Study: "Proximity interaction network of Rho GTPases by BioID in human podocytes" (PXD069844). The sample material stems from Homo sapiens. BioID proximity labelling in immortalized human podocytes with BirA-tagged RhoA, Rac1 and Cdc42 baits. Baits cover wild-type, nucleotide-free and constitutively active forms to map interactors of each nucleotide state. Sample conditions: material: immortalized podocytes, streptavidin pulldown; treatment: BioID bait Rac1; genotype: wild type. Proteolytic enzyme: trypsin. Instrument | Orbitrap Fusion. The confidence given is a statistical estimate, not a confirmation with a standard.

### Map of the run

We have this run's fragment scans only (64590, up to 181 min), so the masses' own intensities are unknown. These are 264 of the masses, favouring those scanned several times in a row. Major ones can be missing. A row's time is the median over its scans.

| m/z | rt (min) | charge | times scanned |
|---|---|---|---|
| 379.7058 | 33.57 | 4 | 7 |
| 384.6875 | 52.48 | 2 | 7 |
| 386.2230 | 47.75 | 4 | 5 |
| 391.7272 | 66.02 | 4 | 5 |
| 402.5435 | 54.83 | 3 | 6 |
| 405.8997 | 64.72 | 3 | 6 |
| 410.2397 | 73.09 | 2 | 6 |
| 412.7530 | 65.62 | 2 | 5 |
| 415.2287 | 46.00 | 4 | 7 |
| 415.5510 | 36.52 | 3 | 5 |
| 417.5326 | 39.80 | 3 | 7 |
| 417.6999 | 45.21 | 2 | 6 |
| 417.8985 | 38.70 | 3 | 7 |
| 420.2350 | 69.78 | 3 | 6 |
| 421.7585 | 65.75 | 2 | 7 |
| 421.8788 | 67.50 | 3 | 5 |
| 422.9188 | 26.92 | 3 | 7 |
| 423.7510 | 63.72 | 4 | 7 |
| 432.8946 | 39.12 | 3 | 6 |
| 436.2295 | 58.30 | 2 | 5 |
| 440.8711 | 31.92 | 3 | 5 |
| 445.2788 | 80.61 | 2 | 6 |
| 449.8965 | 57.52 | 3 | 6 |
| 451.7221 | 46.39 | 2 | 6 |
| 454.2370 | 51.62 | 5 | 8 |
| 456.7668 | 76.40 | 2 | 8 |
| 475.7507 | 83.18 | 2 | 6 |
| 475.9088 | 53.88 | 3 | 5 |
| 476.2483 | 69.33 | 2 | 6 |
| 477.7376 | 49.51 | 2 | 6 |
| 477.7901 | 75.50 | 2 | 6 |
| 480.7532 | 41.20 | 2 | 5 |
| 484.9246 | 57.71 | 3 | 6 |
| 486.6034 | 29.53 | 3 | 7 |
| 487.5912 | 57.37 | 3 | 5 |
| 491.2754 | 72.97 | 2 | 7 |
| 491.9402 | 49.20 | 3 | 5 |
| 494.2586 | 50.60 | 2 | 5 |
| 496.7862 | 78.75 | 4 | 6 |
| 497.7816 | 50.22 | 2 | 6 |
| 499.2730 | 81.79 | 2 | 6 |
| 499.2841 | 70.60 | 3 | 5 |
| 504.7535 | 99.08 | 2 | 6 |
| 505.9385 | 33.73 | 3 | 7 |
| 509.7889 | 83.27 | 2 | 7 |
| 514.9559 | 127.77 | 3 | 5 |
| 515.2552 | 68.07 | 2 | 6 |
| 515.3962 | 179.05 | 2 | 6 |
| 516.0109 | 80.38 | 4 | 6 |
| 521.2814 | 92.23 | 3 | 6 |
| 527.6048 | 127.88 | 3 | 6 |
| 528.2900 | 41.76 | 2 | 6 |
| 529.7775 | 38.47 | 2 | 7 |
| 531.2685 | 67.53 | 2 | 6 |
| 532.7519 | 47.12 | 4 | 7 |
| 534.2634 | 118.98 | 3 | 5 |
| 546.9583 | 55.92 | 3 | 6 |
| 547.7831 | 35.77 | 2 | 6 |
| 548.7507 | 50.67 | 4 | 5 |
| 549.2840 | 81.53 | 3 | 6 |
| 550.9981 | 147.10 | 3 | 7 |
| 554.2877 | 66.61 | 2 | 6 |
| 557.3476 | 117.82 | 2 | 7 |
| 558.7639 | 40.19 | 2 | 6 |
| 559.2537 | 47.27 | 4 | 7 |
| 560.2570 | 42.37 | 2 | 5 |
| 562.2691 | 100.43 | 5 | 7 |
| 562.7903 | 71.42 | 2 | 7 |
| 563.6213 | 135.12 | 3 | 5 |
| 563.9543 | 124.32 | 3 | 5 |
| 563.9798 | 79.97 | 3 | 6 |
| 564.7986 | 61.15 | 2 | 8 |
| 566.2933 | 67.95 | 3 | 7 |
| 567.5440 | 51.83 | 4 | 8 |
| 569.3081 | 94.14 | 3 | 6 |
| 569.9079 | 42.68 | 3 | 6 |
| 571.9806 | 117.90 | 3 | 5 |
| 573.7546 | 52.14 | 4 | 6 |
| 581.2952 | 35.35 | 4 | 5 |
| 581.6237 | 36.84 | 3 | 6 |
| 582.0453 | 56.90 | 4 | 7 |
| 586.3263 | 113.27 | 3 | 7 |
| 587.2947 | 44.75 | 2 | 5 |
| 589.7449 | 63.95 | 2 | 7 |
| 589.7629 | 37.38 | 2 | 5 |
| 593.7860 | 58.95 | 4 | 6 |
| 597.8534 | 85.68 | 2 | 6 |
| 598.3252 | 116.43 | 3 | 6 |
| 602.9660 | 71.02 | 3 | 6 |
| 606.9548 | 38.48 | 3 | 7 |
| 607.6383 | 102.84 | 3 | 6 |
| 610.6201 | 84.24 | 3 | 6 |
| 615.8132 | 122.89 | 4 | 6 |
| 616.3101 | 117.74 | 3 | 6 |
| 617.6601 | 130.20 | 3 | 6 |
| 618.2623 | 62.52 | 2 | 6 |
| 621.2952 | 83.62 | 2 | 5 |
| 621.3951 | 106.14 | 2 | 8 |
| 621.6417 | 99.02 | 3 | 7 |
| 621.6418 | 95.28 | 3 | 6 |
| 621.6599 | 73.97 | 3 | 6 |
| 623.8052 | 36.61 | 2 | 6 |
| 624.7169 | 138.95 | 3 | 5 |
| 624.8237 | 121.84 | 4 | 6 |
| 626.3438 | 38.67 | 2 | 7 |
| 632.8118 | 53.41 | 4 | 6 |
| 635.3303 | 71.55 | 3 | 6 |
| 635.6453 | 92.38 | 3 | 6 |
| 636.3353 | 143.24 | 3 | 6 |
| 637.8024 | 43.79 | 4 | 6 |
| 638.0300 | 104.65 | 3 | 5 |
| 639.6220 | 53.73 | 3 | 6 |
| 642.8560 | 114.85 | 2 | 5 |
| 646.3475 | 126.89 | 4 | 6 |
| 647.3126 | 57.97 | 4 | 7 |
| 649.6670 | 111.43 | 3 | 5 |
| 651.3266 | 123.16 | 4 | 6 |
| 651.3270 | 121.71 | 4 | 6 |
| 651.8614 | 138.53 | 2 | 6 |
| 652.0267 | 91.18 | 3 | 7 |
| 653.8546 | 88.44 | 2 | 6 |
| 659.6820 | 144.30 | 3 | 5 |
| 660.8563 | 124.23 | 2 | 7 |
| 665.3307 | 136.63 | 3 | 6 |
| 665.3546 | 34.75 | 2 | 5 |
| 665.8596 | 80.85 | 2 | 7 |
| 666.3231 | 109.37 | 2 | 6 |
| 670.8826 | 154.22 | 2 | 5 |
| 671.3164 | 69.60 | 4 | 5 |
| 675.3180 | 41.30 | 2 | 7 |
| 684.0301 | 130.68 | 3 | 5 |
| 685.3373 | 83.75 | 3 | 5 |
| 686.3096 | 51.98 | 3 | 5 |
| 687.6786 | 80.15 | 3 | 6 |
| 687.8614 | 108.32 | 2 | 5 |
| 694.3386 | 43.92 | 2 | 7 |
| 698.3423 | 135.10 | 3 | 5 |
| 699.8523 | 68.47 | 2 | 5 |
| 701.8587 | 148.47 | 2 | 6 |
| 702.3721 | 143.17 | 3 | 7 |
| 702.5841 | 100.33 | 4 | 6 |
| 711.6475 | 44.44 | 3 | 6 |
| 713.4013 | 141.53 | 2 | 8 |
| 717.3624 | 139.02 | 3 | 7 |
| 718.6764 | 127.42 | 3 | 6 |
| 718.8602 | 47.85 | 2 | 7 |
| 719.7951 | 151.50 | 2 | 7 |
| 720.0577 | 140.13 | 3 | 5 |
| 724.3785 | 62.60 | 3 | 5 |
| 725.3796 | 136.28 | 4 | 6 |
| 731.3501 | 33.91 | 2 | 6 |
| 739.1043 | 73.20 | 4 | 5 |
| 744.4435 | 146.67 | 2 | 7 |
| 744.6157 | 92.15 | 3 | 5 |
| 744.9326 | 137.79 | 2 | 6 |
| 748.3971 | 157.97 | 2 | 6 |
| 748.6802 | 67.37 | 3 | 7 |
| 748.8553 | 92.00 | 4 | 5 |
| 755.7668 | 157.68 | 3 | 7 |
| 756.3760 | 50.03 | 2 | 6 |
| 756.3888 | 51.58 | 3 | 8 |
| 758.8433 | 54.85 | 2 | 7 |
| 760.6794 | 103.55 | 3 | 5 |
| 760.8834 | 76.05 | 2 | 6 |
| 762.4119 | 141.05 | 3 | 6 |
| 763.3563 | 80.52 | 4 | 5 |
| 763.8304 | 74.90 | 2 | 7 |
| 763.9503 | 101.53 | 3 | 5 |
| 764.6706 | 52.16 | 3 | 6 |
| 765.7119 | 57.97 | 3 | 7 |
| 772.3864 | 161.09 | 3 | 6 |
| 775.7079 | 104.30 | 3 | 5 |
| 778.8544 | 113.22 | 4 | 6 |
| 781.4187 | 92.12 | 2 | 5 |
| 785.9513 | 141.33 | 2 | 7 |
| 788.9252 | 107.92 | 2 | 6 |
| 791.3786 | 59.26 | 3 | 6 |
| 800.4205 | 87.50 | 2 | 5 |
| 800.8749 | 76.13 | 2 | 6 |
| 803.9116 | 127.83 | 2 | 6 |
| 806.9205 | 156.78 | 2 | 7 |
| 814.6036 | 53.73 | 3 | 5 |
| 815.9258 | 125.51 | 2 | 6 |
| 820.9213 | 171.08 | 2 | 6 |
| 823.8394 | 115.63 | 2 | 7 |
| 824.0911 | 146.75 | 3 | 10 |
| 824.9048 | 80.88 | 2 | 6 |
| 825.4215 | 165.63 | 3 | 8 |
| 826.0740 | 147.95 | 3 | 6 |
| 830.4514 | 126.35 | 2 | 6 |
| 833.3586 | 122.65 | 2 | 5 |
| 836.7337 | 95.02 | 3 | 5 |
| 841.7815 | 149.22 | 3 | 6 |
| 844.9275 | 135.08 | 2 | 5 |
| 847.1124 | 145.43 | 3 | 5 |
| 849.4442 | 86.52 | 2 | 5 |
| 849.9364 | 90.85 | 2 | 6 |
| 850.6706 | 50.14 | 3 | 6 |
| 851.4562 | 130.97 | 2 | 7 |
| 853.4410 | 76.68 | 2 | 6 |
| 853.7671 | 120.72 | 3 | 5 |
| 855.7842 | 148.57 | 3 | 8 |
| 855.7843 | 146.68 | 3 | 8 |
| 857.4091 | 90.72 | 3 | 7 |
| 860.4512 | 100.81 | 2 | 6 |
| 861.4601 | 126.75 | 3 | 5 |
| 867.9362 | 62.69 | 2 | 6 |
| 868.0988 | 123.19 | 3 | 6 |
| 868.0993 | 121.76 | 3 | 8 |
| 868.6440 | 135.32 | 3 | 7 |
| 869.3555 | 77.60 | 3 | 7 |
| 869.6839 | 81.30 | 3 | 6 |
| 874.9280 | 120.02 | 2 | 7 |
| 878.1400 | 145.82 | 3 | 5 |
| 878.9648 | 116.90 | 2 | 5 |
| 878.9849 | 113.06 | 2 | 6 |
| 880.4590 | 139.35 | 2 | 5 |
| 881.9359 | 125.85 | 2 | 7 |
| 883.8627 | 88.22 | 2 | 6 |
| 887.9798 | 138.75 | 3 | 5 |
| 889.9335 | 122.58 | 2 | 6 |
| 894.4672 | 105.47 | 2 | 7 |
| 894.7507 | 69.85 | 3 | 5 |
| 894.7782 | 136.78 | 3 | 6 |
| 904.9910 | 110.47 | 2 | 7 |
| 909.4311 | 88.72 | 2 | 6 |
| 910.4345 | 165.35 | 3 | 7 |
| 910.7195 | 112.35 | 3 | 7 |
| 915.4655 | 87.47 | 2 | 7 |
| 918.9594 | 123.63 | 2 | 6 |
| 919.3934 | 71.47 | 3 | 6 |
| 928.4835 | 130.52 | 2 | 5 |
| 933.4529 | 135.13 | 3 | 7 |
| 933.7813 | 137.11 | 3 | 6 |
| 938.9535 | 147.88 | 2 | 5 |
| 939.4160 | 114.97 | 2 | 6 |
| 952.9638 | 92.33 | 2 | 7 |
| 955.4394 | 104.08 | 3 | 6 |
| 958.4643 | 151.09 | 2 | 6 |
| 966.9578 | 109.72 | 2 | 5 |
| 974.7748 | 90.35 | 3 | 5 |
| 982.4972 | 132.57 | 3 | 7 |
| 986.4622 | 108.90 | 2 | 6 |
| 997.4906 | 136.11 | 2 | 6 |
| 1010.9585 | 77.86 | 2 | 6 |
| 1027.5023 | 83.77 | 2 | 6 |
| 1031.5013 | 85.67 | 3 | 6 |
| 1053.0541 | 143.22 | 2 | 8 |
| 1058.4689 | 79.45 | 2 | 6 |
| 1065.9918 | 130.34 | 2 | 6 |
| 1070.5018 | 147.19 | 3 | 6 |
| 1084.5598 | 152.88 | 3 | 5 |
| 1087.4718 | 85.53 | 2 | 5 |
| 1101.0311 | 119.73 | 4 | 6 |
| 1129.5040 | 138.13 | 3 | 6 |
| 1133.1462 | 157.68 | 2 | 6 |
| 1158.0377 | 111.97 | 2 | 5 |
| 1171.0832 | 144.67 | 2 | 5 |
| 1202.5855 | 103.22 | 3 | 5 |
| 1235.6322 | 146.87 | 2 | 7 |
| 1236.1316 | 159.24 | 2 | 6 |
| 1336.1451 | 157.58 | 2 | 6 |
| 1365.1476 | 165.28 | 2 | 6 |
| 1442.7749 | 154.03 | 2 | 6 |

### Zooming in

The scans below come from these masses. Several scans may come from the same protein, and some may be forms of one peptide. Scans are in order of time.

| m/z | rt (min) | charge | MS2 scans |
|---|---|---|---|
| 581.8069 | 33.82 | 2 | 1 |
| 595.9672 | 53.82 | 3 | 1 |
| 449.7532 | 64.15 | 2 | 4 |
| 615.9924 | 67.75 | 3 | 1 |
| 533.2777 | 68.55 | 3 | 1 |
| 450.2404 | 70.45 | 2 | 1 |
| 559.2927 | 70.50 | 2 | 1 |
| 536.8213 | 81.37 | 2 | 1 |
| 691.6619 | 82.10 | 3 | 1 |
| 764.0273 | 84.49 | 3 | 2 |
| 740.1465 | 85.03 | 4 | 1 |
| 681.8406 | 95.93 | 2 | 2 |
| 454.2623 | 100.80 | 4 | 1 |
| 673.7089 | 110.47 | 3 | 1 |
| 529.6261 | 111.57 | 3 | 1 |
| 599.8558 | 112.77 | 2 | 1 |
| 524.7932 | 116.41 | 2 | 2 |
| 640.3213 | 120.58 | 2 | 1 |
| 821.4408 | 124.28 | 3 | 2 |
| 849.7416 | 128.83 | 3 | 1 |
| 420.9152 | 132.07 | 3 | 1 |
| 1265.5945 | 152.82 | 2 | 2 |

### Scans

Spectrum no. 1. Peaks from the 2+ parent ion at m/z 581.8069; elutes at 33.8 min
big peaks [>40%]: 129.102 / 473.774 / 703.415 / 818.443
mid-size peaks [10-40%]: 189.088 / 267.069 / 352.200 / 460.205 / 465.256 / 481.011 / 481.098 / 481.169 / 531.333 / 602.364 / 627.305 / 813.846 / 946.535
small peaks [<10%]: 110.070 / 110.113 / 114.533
Peptide matches: {"SEKDTAAVVSR": 0.99}
Annotated peaks:
531.333,y5
602.364,y6
703.415,y7
818.443,y8
946.535,y9
473.774,y9^2
460.205,b4
465.256,y9-NH3^2
189.088,a2

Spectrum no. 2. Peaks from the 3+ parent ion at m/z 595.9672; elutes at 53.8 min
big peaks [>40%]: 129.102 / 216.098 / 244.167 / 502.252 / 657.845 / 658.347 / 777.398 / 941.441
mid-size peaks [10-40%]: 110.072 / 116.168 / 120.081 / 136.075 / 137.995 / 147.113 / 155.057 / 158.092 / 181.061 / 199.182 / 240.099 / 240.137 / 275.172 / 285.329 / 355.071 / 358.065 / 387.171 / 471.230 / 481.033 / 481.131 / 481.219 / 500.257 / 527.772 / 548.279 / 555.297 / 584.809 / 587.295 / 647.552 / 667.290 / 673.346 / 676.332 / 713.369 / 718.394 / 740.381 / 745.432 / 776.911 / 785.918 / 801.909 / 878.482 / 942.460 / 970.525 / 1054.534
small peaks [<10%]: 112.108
Peptide matches: {"SQQQFLIHQQSGEQK": 0.99}
Annotated peaks:
147.113,y1
275.172,y2
676.332,y6
941.441,y8
471.230,y8^2
1054.534,y9
527.772,y9^2
657.845,y11^2
785.918,y13^2
216.098,b2
129.102,y1-H2O
713.369,y12-NH3^2
776.911,y13-H2O^2
777.398,y13-NH3^2
481.219,internal HQQS
110.072,immonium H
120.081,immonium F
658.347,y11^2 13C

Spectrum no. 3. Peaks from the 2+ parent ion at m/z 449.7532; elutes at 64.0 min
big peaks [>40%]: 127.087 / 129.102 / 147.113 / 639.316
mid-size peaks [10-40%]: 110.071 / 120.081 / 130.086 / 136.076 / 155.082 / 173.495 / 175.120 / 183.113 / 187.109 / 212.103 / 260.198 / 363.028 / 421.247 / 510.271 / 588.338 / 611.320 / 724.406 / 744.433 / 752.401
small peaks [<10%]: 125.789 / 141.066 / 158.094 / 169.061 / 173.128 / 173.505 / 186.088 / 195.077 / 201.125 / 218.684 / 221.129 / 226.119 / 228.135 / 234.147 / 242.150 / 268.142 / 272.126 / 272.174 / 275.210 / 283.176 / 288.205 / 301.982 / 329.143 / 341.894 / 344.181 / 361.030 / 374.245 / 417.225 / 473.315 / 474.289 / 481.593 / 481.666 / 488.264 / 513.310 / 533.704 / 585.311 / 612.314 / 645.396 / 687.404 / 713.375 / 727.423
Peptide matches: {"GPGVDVNLK": 0.99}
Annotated peaks:
147.113,y1
260.198,y2
374.245,y3
473.315,y4
588.338,y5
687.404,y6
744.433,y7
421.247,y8^2
155.082,b2
212.103,b3
639.316,b7
752.401,b8
129.102,y1-H2O
130.086,y1-NH3
127.087,a2
611.320,a7
724.406,a8
228.135,internal NL
272.126,internal GVD

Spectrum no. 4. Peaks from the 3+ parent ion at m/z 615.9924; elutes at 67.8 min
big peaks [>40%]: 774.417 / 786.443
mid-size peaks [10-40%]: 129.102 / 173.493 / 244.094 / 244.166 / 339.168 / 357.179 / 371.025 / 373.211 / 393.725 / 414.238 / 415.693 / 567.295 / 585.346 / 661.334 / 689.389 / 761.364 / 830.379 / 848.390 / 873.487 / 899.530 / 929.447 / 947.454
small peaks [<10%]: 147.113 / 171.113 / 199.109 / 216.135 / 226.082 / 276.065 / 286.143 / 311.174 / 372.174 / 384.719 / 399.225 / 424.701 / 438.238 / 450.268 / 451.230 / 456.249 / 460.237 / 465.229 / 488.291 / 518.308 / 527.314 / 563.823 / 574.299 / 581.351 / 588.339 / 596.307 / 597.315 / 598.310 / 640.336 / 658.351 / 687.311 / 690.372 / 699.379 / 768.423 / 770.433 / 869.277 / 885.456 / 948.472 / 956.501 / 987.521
Peptide matches: {"TPLSQSM(ox)SVLPTSKPEK": 0.98}
Annotated peaks:
147.113,y1
373.211,y3
588.339,y5
689.389,y6
786.443,y7
393.725,y7^2
899.530,y8
450.268,y8^2
199.109,b2
399.225,b4
761.364,b7
848.390,b8
947.454,b9
129.102,y1-H2O
768.423,y7-H2O
384.719,y7-H2O^2
596.307,b6-H2O
830.379,b8-H2O
929.447,b9-H2O
171.113,a2
286.143,internal PTS
414.238,internal PTSK
640.336,internal PTSKPE
Probably mixed in: ENLVISTSNPR/2 at m/z 615.33, with b2 244.094, b3 357.179, b4 456.249, y5 574.299, y6 661.334, y7 774.417, y8 873.487

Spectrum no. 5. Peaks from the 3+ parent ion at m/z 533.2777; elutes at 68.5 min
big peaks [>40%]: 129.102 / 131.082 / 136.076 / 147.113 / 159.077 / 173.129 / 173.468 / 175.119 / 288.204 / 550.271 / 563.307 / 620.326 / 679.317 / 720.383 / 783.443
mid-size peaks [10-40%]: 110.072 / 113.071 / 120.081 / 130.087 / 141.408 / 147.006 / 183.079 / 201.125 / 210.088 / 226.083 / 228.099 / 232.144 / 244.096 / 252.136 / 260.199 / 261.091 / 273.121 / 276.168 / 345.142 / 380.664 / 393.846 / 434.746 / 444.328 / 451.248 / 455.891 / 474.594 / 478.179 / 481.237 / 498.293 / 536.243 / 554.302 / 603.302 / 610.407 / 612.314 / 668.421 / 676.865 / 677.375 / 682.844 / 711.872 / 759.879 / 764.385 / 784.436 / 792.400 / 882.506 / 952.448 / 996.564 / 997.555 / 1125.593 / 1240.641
Peptide matches: {"ASSLNENVDHSALLK": 0.99}
Annotated peaks:
147.113,y1
260.199,y2
444.328,y4
668.421,y6
783.443,y7
882.506,y8
996.564,y9
1125.593,y10
563.307,y10^2
620.326,y11^2
676.865,y12^2
720.383,y13^2
159.077,b2
129.102,y1-H2O
130.087,y1-NH3
554.302,y10-H2O^2
711.872,y13-NH3^2
228.099,b3-H2O
131.082,a2
110.072,immonium H
Probably mixed in: TGNLETC(cm)LR/2 at m/z 532.76, with y1 175.119, b3 273.121, y2 288.204, y4 550.271, y5 679.317, y6 792.400

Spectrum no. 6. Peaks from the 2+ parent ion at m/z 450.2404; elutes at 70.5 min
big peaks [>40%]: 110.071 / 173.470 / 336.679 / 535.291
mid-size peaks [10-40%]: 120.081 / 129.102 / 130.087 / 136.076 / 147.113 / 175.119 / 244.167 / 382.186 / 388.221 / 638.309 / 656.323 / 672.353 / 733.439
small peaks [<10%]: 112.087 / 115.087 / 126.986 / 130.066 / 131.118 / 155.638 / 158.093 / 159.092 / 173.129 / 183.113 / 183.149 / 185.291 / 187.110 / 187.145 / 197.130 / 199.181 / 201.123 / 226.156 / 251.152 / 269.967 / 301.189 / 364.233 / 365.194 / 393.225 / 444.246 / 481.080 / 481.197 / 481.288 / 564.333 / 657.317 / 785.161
Peptide matches: {"GGLHFSGPK": 0.99}
Annotated peaks:
147.113,y1
244.167,y2
301.189,y3
388.221,y4
535.291,y5
672.353,y6
336.679,y6^2
393.225,y7^2
365.194,b4
656.323,b7
129.102,y1-H2O
130.087,y1-NH3
226.156,y2-H2O
638.309,b7-H2O
251.152,internal LH
110.071,immonium H
120.081,immonium F

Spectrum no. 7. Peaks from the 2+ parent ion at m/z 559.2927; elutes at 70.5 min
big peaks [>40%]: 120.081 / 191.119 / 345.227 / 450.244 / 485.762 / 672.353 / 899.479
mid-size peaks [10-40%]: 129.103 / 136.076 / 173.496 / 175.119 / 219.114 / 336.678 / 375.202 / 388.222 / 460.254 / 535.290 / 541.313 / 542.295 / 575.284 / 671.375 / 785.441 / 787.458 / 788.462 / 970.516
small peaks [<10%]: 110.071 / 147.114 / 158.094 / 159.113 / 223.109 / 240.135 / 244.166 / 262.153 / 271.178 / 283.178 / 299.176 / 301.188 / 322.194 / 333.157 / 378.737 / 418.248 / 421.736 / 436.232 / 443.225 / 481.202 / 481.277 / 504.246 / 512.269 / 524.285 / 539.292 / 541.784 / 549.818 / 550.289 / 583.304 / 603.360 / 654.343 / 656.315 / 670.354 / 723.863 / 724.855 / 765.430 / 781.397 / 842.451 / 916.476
Against scan 6, the neutral mass is about 218.10 Da heavier. The peaks in common include scan 6's y1, y2, y3, y4, y5, y6 and y6^2. Shifted by that mass: that scan's b4 to 583.304 (b6 here).
Peptide matches: {"FAGGLHFSGPK": 0.99}
Annotated peaks:
147.114,y1
244.166,y2
301.188,y3
388.222,y4
535.290,y5
672.353,y6
336.678,y6^2
785.441,y7
842.451,y8
421.736,y8^2
899.479,y9
450.244,y9^2
970.516,y10
485.762,y10^2
219.114,b2
333.157,b4
583.304,b6
129.103,y1-H2O
283.178,y3-H2O
654.343,y6-H2O
191.119,a2
550.289,prec-H2O^2
110.071,immonium H
120.081,immonium F

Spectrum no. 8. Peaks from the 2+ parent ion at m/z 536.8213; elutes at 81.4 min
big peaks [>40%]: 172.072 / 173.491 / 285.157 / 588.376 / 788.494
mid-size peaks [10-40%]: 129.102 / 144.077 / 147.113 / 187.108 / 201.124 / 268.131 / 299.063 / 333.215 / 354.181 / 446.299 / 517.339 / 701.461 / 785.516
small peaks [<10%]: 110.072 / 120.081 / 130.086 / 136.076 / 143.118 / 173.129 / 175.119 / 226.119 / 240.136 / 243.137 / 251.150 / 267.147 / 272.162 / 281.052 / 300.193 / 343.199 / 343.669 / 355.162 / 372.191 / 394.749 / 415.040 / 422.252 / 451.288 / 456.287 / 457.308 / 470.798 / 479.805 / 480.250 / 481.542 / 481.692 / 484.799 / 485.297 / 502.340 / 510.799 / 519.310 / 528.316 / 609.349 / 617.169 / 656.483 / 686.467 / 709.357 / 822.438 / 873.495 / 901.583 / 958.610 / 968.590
Peptide matches: {"NGLSLAALK(cm)K": 0.75, "other": 0.25}
Annotated peaks:
147.113,y1
333.215,y2
446.299,y3
517.339,y4
588.376,y5
701.461,y6
788.494,y7
394.749,y7^2
901.583,y8
451.288,y8^2
958.610,y9
479.805,y9^2
172.072,b2
285.157,b3
372.191,b4
129.102,y1-H2O
130.086,y1-NH3
470.798,y9-H2O^2
267.147,b3-H2O
268.131,b3-NH3
354.181,b4-H2O
355.162,b4-NH3
609.349,b7-H2O
144.077,a2
528.316,prec-NH3^2
173.129,internal LS-CO
201.124,internal LS
272.162,internal SLA
300.193,internal LK(cm)
343.199,internal SLAA

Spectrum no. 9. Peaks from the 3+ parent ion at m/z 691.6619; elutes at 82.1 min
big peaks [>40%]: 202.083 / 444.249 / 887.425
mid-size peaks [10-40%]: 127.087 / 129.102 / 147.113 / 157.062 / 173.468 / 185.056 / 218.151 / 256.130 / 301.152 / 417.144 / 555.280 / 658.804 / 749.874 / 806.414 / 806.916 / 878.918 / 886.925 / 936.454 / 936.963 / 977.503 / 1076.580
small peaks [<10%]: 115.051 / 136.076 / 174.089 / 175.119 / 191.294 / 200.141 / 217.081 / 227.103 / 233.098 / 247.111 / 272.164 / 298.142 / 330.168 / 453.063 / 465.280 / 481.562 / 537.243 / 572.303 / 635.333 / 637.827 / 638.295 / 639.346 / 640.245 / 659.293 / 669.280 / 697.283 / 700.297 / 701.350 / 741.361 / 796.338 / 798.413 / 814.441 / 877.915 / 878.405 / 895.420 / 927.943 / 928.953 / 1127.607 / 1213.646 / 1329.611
Peptide matches: {"SNVC(cm)INGNHVYLEQPEAK": 0.99}
Annotated peaks:
147.113,y1
218.151,y2
444.249,y4
572.303,y5
701.350,y6
814.441,y7
977.503,y8
1076.580,y9
1213.646,y10
749.874,y13^2
806.414,y14^2
886.925,y15^2
936.454,y16^2
202.083,b2
301.152,b3
129.102,y1-H2O
200.141,y2-H2O
330.168,y3-NH3
555.280,y5-NH3
741.361,y13-NH3^2
877.915,y15-H2O^2
878.405,y15-NH3^2
927.943,y16-NH3^2
185.056,b2-NH3
174.089,a2
227.103,internal PE
298.142,internal PEA
136.076,immonium Y
806.916,y14^2 13C
887.425,y15^2 13C
936.963,y16^2 13C

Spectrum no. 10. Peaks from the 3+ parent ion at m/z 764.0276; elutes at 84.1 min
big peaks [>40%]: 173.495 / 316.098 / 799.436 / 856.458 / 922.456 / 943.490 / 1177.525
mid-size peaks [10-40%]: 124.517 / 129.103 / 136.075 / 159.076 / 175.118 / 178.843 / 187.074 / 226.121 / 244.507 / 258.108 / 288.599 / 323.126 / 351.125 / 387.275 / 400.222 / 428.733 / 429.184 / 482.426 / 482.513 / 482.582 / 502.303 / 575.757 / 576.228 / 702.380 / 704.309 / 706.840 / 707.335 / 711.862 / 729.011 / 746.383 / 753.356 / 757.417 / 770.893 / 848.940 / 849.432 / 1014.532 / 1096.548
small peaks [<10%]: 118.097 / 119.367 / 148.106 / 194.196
Peptide matches: {"EGM(ox)LM(ox)GVKPGEDASGPAEDLVR": 0.99}
Annotated peaks:
175.118,y1
387.275,y3
502.303,y4
702.380,y6
799.436,y7
400.222,y7^2
856.458,y8
428.733,y8^2
943.490,y9
1014.532,y10
706.840,y14^2
770.893,y15^2
848.940,y17^2
922.456,y18^2
187.074,b2
316.098,b3-H2O
429.184,b4-H2O
576.228,b5-H2O
159.076,a2
226.121,internal GPA
707.335,y14^2 13C

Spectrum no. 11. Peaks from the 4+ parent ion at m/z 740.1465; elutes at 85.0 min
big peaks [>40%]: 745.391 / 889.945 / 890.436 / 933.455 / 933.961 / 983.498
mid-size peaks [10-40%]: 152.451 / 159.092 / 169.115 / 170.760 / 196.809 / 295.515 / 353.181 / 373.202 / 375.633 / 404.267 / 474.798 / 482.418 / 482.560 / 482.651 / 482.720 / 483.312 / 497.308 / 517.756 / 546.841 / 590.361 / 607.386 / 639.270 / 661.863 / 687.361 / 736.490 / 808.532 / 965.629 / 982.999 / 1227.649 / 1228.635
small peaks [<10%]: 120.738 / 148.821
Peptide matches: {"RKPLLQAWVSPSETHPVSAQPGAGTGSAK": 0.90}
Annotated peaks:
745.391,y9
373.202,y9^2
1227.649,y14
889.945,y19^2
933.455,y20^2
982.999,y21^2
736.490,b6
404.267,b7^2
497.308,b8^2
546.841,b9^2
590.361,b10^2
159.092,immonium W
933.961,y20^2 13C
983.498,y21^2 13C

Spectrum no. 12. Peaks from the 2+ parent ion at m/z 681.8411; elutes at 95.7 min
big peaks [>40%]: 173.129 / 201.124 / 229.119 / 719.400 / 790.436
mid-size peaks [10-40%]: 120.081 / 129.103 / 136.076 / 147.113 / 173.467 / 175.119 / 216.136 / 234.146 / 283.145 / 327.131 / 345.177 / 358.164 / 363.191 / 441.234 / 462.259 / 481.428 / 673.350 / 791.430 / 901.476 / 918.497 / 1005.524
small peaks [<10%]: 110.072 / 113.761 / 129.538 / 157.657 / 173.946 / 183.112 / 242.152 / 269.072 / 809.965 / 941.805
Peptide matches: {"DLESQAGSLVESK": 0.99}
Annotated peaks:
147.113,y1
234.146,y2
363.191,y3
462.259,y4
719.400,y7
790.436,y8
918.497,y9
1005.524,y10
229.119,b2
358.164,b3
129.103,y1-H2O
216.136,y2-H2O
345.177,y3-H2O
901.476,y9-NH3
201.124,a2

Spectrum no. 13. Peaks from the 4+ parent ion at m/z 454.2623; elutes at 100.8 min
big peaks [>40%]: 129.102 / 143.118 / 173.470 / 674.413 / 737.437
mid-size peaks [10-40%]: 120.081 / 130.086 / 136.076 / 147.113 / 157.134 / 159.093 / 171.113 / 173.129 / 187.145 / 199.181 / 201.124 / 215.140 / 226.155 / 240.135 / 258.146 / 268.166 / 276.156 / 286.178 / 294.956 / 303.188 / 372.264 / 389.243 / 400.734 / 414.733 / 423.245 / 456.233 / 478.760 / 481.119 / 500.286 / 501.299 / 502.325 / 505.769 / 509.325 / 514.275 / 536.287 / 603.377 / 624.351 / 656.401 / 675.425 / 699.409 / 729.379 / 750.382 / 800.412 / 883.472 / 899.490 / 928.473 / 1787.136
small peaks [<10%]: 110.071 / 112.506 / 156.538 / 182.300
Peptide matches: {"VKKEDEVQAIATLIEK": 0.99}
Annotated peaks:
147.113,y1
276.156,y2
389.243,y3
502.325,y4
603.377,y5
674.413,y6
729.379,b6
414.733,b7^2
478.760,b8^2
514.275,b9^2
129.102,y1-H2O
130.086,y1-NH3
258.146,y2-H2O
656.401,y6-H2O
505.769,b9-NH3^2
268.166,internal IAT-H2O
286.178,internal IAT

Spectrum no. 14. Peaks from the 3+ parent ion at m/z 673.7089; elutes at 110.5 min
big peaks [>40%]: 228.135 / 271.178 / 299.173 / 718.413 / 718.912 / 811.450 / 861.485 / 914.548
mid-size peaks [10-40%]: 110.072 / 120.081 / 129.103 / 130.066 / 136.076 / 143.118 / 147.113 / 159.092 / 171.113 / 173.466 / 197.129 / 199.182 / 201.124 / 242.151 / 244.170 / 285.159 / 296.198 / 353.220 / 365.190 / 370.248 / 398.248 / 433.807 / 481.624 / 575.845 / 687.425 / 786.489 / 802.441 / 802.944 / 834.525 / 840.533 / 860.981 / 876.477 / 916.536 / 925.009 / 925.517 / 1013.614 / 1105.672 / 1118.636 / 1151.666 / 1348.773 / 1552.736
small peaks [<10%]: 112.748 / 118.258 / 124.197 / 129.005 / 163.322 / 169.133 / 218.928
Peptide matches: {"GLGAVWSPTHVQVTVLQAR": 0.99}
Annotated peaks:
687.425,y6
786.489,y7
914.548,y8
1013.614,y9
575.845,y10^2
1348.773,y12
718.413,y13^2
811.450,y14^2
860.981,y15^2
925.009,y17^2
171.113,b2
228.135,b3
299.173,b4
802.441,y14-H2O^2
802.944,y14-NH3^2
143.118,a2
271.178,a4
201.124,internal VT
242.151,internal LQ
110.072,immonium H
159.092,immonium W
718.912,y13^2 13C
861.485,y15^2 13C
925.517,y17^2 13C

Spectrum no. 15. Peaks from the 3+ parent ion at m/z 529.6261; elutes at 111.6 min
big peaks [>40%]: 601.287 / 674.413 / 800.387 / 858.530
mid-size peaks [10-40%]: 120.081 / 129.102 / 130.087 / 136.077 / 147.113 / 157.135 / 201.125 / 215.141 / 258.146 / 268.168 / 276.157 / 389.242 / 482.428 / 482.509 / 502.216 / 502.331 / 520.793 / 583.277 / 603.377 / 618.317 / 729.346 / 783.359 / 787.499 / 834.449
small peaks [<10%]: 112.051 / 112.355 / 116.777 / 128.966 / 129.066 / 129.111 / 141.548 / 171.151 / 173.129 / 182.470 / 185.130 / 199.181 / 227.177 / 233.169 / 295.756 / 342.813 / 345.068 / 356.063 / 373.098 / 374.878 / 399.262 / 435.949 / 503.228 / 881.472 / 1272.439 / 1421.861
Against scan 13, the neutral mass is about 227.16 Da lighter. Shared peaks include that scan's y1, y2, y3, y4, y5 and y6. Moved by the same mass: that scan's b6 to 502.216 (b4 here).
Peptide matches: {"KEDEVQAIATLIEK": 0.99}
Annotated peaks:
147.113,y1
276.157,y2
389.242,y3
502.331,y4
603.377,y5
674.413,y6
787.499,y7
858.530,y8
258.146,b2
502.216,b4
601.287,b5
729.346,b6
800.387,b7
129.102,y1-H2O
130.087,y1-NH3
583.277,b5-H2O
783.359,b7-NH3
157.135,internal AI-CO
185.130,internal AI
199.181,internal LI-CO
215.141,internal TL
227.177,internal LI
399.262,internal IATL

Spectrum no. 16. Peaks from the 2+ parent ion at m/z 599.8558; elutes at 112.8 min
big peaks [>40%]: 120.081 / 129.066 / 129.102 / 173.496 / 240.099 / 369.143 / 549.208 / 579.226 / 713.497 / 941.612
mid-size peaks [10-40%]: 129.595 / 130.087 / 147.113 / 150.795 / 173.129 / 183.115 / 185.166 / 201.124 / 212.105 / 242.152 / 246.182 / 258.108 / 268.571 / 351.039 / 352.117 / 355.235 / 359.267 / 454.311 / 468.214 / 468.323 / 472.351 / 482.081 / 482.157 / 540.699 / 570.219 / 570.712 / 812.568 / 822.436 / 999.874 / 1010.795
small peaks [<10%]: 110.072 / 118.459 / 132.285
Peptide matches: {"EQEVLQLLVK": 0.99}
Annotated peaks:
147.113,y1
246.182,y2
359.267,y3
472.351,y4
713.497,y6
812.568,y7
941.612,y8
258.108,b2
129.102,y1-H2O
130.087,y1-NH3
240.099,b2-H2O
369.143,b3-H2O
468.214,b4-H2O
822.436,b7-H2O
242.152,internal LQ
355.235,internal LQL
468.323,internal LQLL

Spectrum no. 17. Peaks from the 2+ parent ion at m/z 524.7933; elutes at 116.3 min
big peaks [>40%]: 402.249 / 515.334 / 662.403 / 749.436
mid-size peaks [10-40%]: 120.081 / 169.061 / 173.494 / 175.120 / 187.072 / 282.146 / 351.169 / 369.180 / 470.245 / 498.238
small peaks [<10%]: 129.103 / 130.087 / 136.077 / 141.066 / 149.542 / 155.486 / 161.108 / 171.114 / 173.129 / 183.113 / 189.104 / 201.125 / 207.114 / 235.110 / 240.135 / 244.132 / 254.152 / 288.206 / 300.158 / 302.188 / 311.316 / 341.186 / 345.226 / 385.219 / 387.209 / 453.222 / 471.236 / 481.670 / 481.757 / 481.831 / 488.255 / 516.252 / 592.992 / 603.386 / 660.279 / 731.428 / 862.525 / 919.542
Peptide matches: {"EGLSFLGGLR": 0.99}
Annotated peaks:
175.120,y1
288.206,y2
345.226,y3
402.249,y4
515.334,y5
662.403,y6
749.436,y7
862.525,y8
919.542,y9
187.072,b2
300.158,b3
385.219,y4-NH3
731.428,y7-H2O
169.061,b2-H2O
282.146,b3-H2O
369.180,b4-H2O
516.252,b5-H2O
171.114,internal GL
173.129,internal LS-CO
183.113,internal LS-H2O
201.125,internal LS
207.114,internal SF-CO
235.110,internal SF
120.081,immonium F

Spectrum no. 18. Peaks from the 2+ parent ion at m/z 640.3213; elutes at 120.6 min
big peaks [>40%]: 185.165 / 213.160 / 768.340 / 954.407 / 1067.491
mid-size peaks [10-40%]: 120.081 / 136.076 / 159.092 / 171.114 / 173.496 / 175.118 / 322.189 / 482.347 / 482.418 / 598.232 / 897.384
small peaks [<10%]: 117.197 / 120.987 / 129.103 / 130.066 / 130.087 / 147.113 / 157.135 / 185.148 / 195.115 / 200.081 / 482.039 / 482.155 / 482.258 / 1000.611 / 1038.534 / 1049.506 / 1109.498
Peptide matches: {"LVLGEGLC(cm)DFR": 0.99}
Annotated peaks:
175.118,y1
322.189,y2
598.232,y4
768.340,y6
897.384,y7
954.407,y8
1067.491,y9
213.160,b2
185.165,a2
171.114,internal LG
120.081,immonium F

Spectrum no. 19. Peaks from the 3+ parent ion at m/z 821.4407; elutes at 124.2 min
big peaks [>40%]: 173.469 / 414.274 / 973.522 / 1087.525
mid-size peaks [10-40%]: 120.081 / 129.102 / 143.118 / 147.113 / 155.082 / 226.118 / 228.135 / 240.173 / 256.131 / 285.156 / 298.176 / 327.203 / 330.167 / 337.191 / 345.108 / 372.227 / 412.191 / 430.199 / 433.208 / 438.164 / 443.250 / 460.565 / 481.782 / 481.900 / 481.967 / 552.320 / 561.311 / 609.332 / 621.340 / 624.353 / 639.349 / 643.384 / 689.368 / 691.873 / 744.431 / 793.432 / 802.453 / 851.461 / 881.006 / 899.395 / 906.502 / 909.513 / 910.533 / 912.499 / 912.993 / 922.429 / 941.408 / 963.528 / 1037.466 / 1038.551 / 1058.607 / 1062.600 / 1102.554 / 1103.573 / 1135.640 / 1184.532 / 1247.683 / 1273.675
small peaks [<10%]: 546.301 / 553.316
Peptide matches: {"GPTVGGGLPGIGVQGLEGNLQM(ox)PGIK": 0.99}
Annotated peaks:
147.113,y1
414.274,y4
561.311,y5
689.368,y6
802.453,y7
973.522,y9
1102.554,y10
912.499,y18^2
155.082,b2
256.131,b3
639.349,b8
793.432,b10
906.502,b11
963.528,b12
1062.600,b13
1247.683,b15
129.102,y1-H2O
691.873,y13-H2O^2
337.191,b4-H2O
621.340,b8-H2O
228.135,a3
285.156,internal GVQ
298.176,internal PTV
327.203,internal GIGV
552.320,internal PGIGVQ
912.993,y18^2 13C
Probably mixed in: GDDGIFDDNFIEER/2 at m/z 821.35, with b4 345.108, y3 433.208, y7 922.429, y8 1037.466, y9 1184.532

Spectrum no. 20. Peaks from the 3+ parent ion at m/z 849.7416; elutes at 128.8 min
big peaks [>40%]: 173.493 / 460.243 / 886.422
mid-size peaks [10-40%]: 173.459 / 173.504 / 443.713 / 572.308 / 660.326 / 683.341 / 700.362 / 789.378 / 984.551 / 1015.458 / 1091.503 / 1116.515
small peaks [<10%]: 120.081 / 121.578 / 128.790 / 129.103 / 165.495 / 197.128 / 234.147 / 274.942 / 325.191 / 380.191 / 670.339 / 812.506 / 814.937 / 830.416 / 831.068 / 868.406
Peptide matches: {"QGSSLNLFEDVQITEPEAEPESK": 0.90}
Annotated peaks:
234.147,y2
460.243,y4
660.326,y6
789.378,y7
886.422,y8
443.713,y8^2
1015.458,y9
1116.515,y10
700.362,b7
1091.503,b10
129.103,y1-H2O
868.406,y8-H2O
670.339,y12-H2O^2
683.341,b7-NH3
830.416,b8-NH3
120.081,immonium F

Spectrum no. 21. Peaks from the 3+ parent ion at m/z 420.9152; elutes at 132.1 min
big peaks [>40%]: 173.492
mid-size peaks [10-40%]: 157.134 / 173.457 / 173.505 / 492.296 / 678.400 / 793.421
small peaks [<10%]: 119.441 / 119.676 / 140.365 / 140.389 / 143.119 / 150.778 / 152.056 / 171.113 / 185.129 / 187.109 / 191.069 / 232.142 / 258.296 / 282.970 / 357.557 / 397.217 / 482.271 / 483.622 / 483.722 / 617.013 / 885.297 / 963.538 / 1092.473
Peptide matches: {"ALLGLDK(cm)FLGR": 0.75, "other": 0.25}
Annotated peaks:
232.142,y2
492.296,y4
678.400,y5
793.421,y6
397.217,y6^2
963.538,y8
482.271,y8^2
185.129,b2
157.134,a2

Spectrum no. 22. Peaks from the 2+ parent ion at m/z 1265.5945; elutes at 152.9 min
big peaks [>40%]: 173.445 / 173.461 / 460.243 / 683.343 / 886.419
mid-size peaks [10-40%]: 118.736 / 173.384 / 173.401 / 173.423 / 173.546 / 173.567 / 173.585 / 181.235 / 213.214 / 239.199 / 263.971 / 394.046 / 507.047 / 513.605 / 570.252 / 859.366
Against scan 20, this peptide measures about 17.03 Da lighter. Shared peaks include that scan's y4 and y8. Shifted by that mass: that scan's b7 to 683.343.
Peptide matches: {"(pyro)-QGSSLNLFEDVQITEPEAEPESK": 0.60, "other": 0.40}
Annotated peaks:
460.243,y4
886.419,y8
570.252,b6
683.343,b7

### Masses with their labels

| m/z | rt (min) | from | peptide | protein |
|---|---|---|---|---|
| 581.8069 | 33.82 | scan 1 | SEKDTAAVVSR | RAB11FIP1 |
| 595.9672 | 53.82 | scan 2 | SQQQFLIHQQSGEQK | ANKRD50 |
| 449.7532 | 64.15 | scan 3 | GPGVDVNLK | AHNAK |
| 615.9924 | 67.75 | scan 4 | TPLSQSM(ox)SVLPTSKPEK | RAB11FIP1 |
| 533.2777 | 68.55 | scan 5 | ASSLNENVDHSALLK | PPP1R9B |
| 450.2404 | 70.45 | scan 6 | GGLHFSGPK | AHNAK |
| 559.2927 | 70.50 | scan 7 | FAGGLHFSGPK | AHNAK |
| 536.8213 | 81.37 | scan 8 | NGLSLAALK(cm)K (uncertain) | H1-5, if the peptide is right |
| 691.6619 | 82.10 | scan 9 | SNVC(cm)INGNHVYLEQPEAK | RAB11FIP1 |
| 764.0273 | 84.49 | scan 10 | EGM(ox)LM(ox)GVKPGEDASGPAEDLVR | RAB11FIP1 |
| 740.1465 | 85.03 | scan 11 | RKPLLQAWVSPSETHPVSAQPGAGTGSAK | RAB11FIP1 |
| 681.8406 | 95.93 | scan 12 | DLESQAGSLVESK | RAB11FIP1 |
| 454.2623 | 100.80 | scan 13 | VKKEDEVQAIATLIEK | CCDC43 |
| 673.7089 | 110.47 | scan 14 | GLGAVWSPTHVQVTVLQAR | RAB11FIP1 |
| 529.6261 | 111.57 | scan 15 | KEDEVQAIATLIEK | CCDC43 |
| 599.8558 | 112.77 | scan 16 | EQEVLQLLVK | ANKRD50 |
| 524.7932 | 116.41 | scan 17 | EGLSFLGGLR | RAB11FIP1 |
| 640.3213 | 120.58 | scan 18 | LVLGEGLC(cm)DFR | RAB11FIP1 |
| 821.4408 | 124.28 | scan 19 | GPTVGGGLPGIGVQGLEGNLQM(ox)PGIK | AHNAK |
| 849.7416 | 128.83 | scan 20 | QGSSLNLFEDVQITEPEAEPESK | RAB11FIP1 |
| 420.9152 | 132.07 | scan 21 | ALLGLDK(cm)FLGR (uncertain) | RAB11FIP1, if the peptide is right |
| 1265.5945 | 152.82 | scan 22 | (pyro)-QGSSLNLFEDVQITEPEAEPESK (uncertain) | RAB11FIP1, if the peptide is right |

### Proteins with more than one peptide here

- Scans 1, 4, 9, 10, 11, 12, 14, 17, 18 and 20: 10 peptides of Rab11 family-interacting protein 1 (RAB11FIP1, Q6WKZ4). These scans cover residues 10-28, 229-245, 297-306, 315-332, 464-485, 487-520, 751-763, 1021-1031 and 1145-1173 of its 1283 residues. Scans 21 and 22 may belong here too.
- Scans 2 and 16: 2 peptides of Ankyrin repeat domain-containing protein 50 (ANKRD50, Q9ULJ7). These scans cover residues 493-502 and 1342-1356 of its 1429 residues.
- Scans 3, 6, 7 and 19: 4 peptides of Neuroblast differentiation-associated protein AHNAK (AHNAK, Q09666). These scans cover residues 5435-5443, 5473-5498 and 5613-5623 of its 5890 residues.
- Scans 13 and 15: 2 peptides of Coiled-coil domain-containing protein 43 (CCDC43, Q96MW1). These scans cover residues 94-109 of its 224 residues.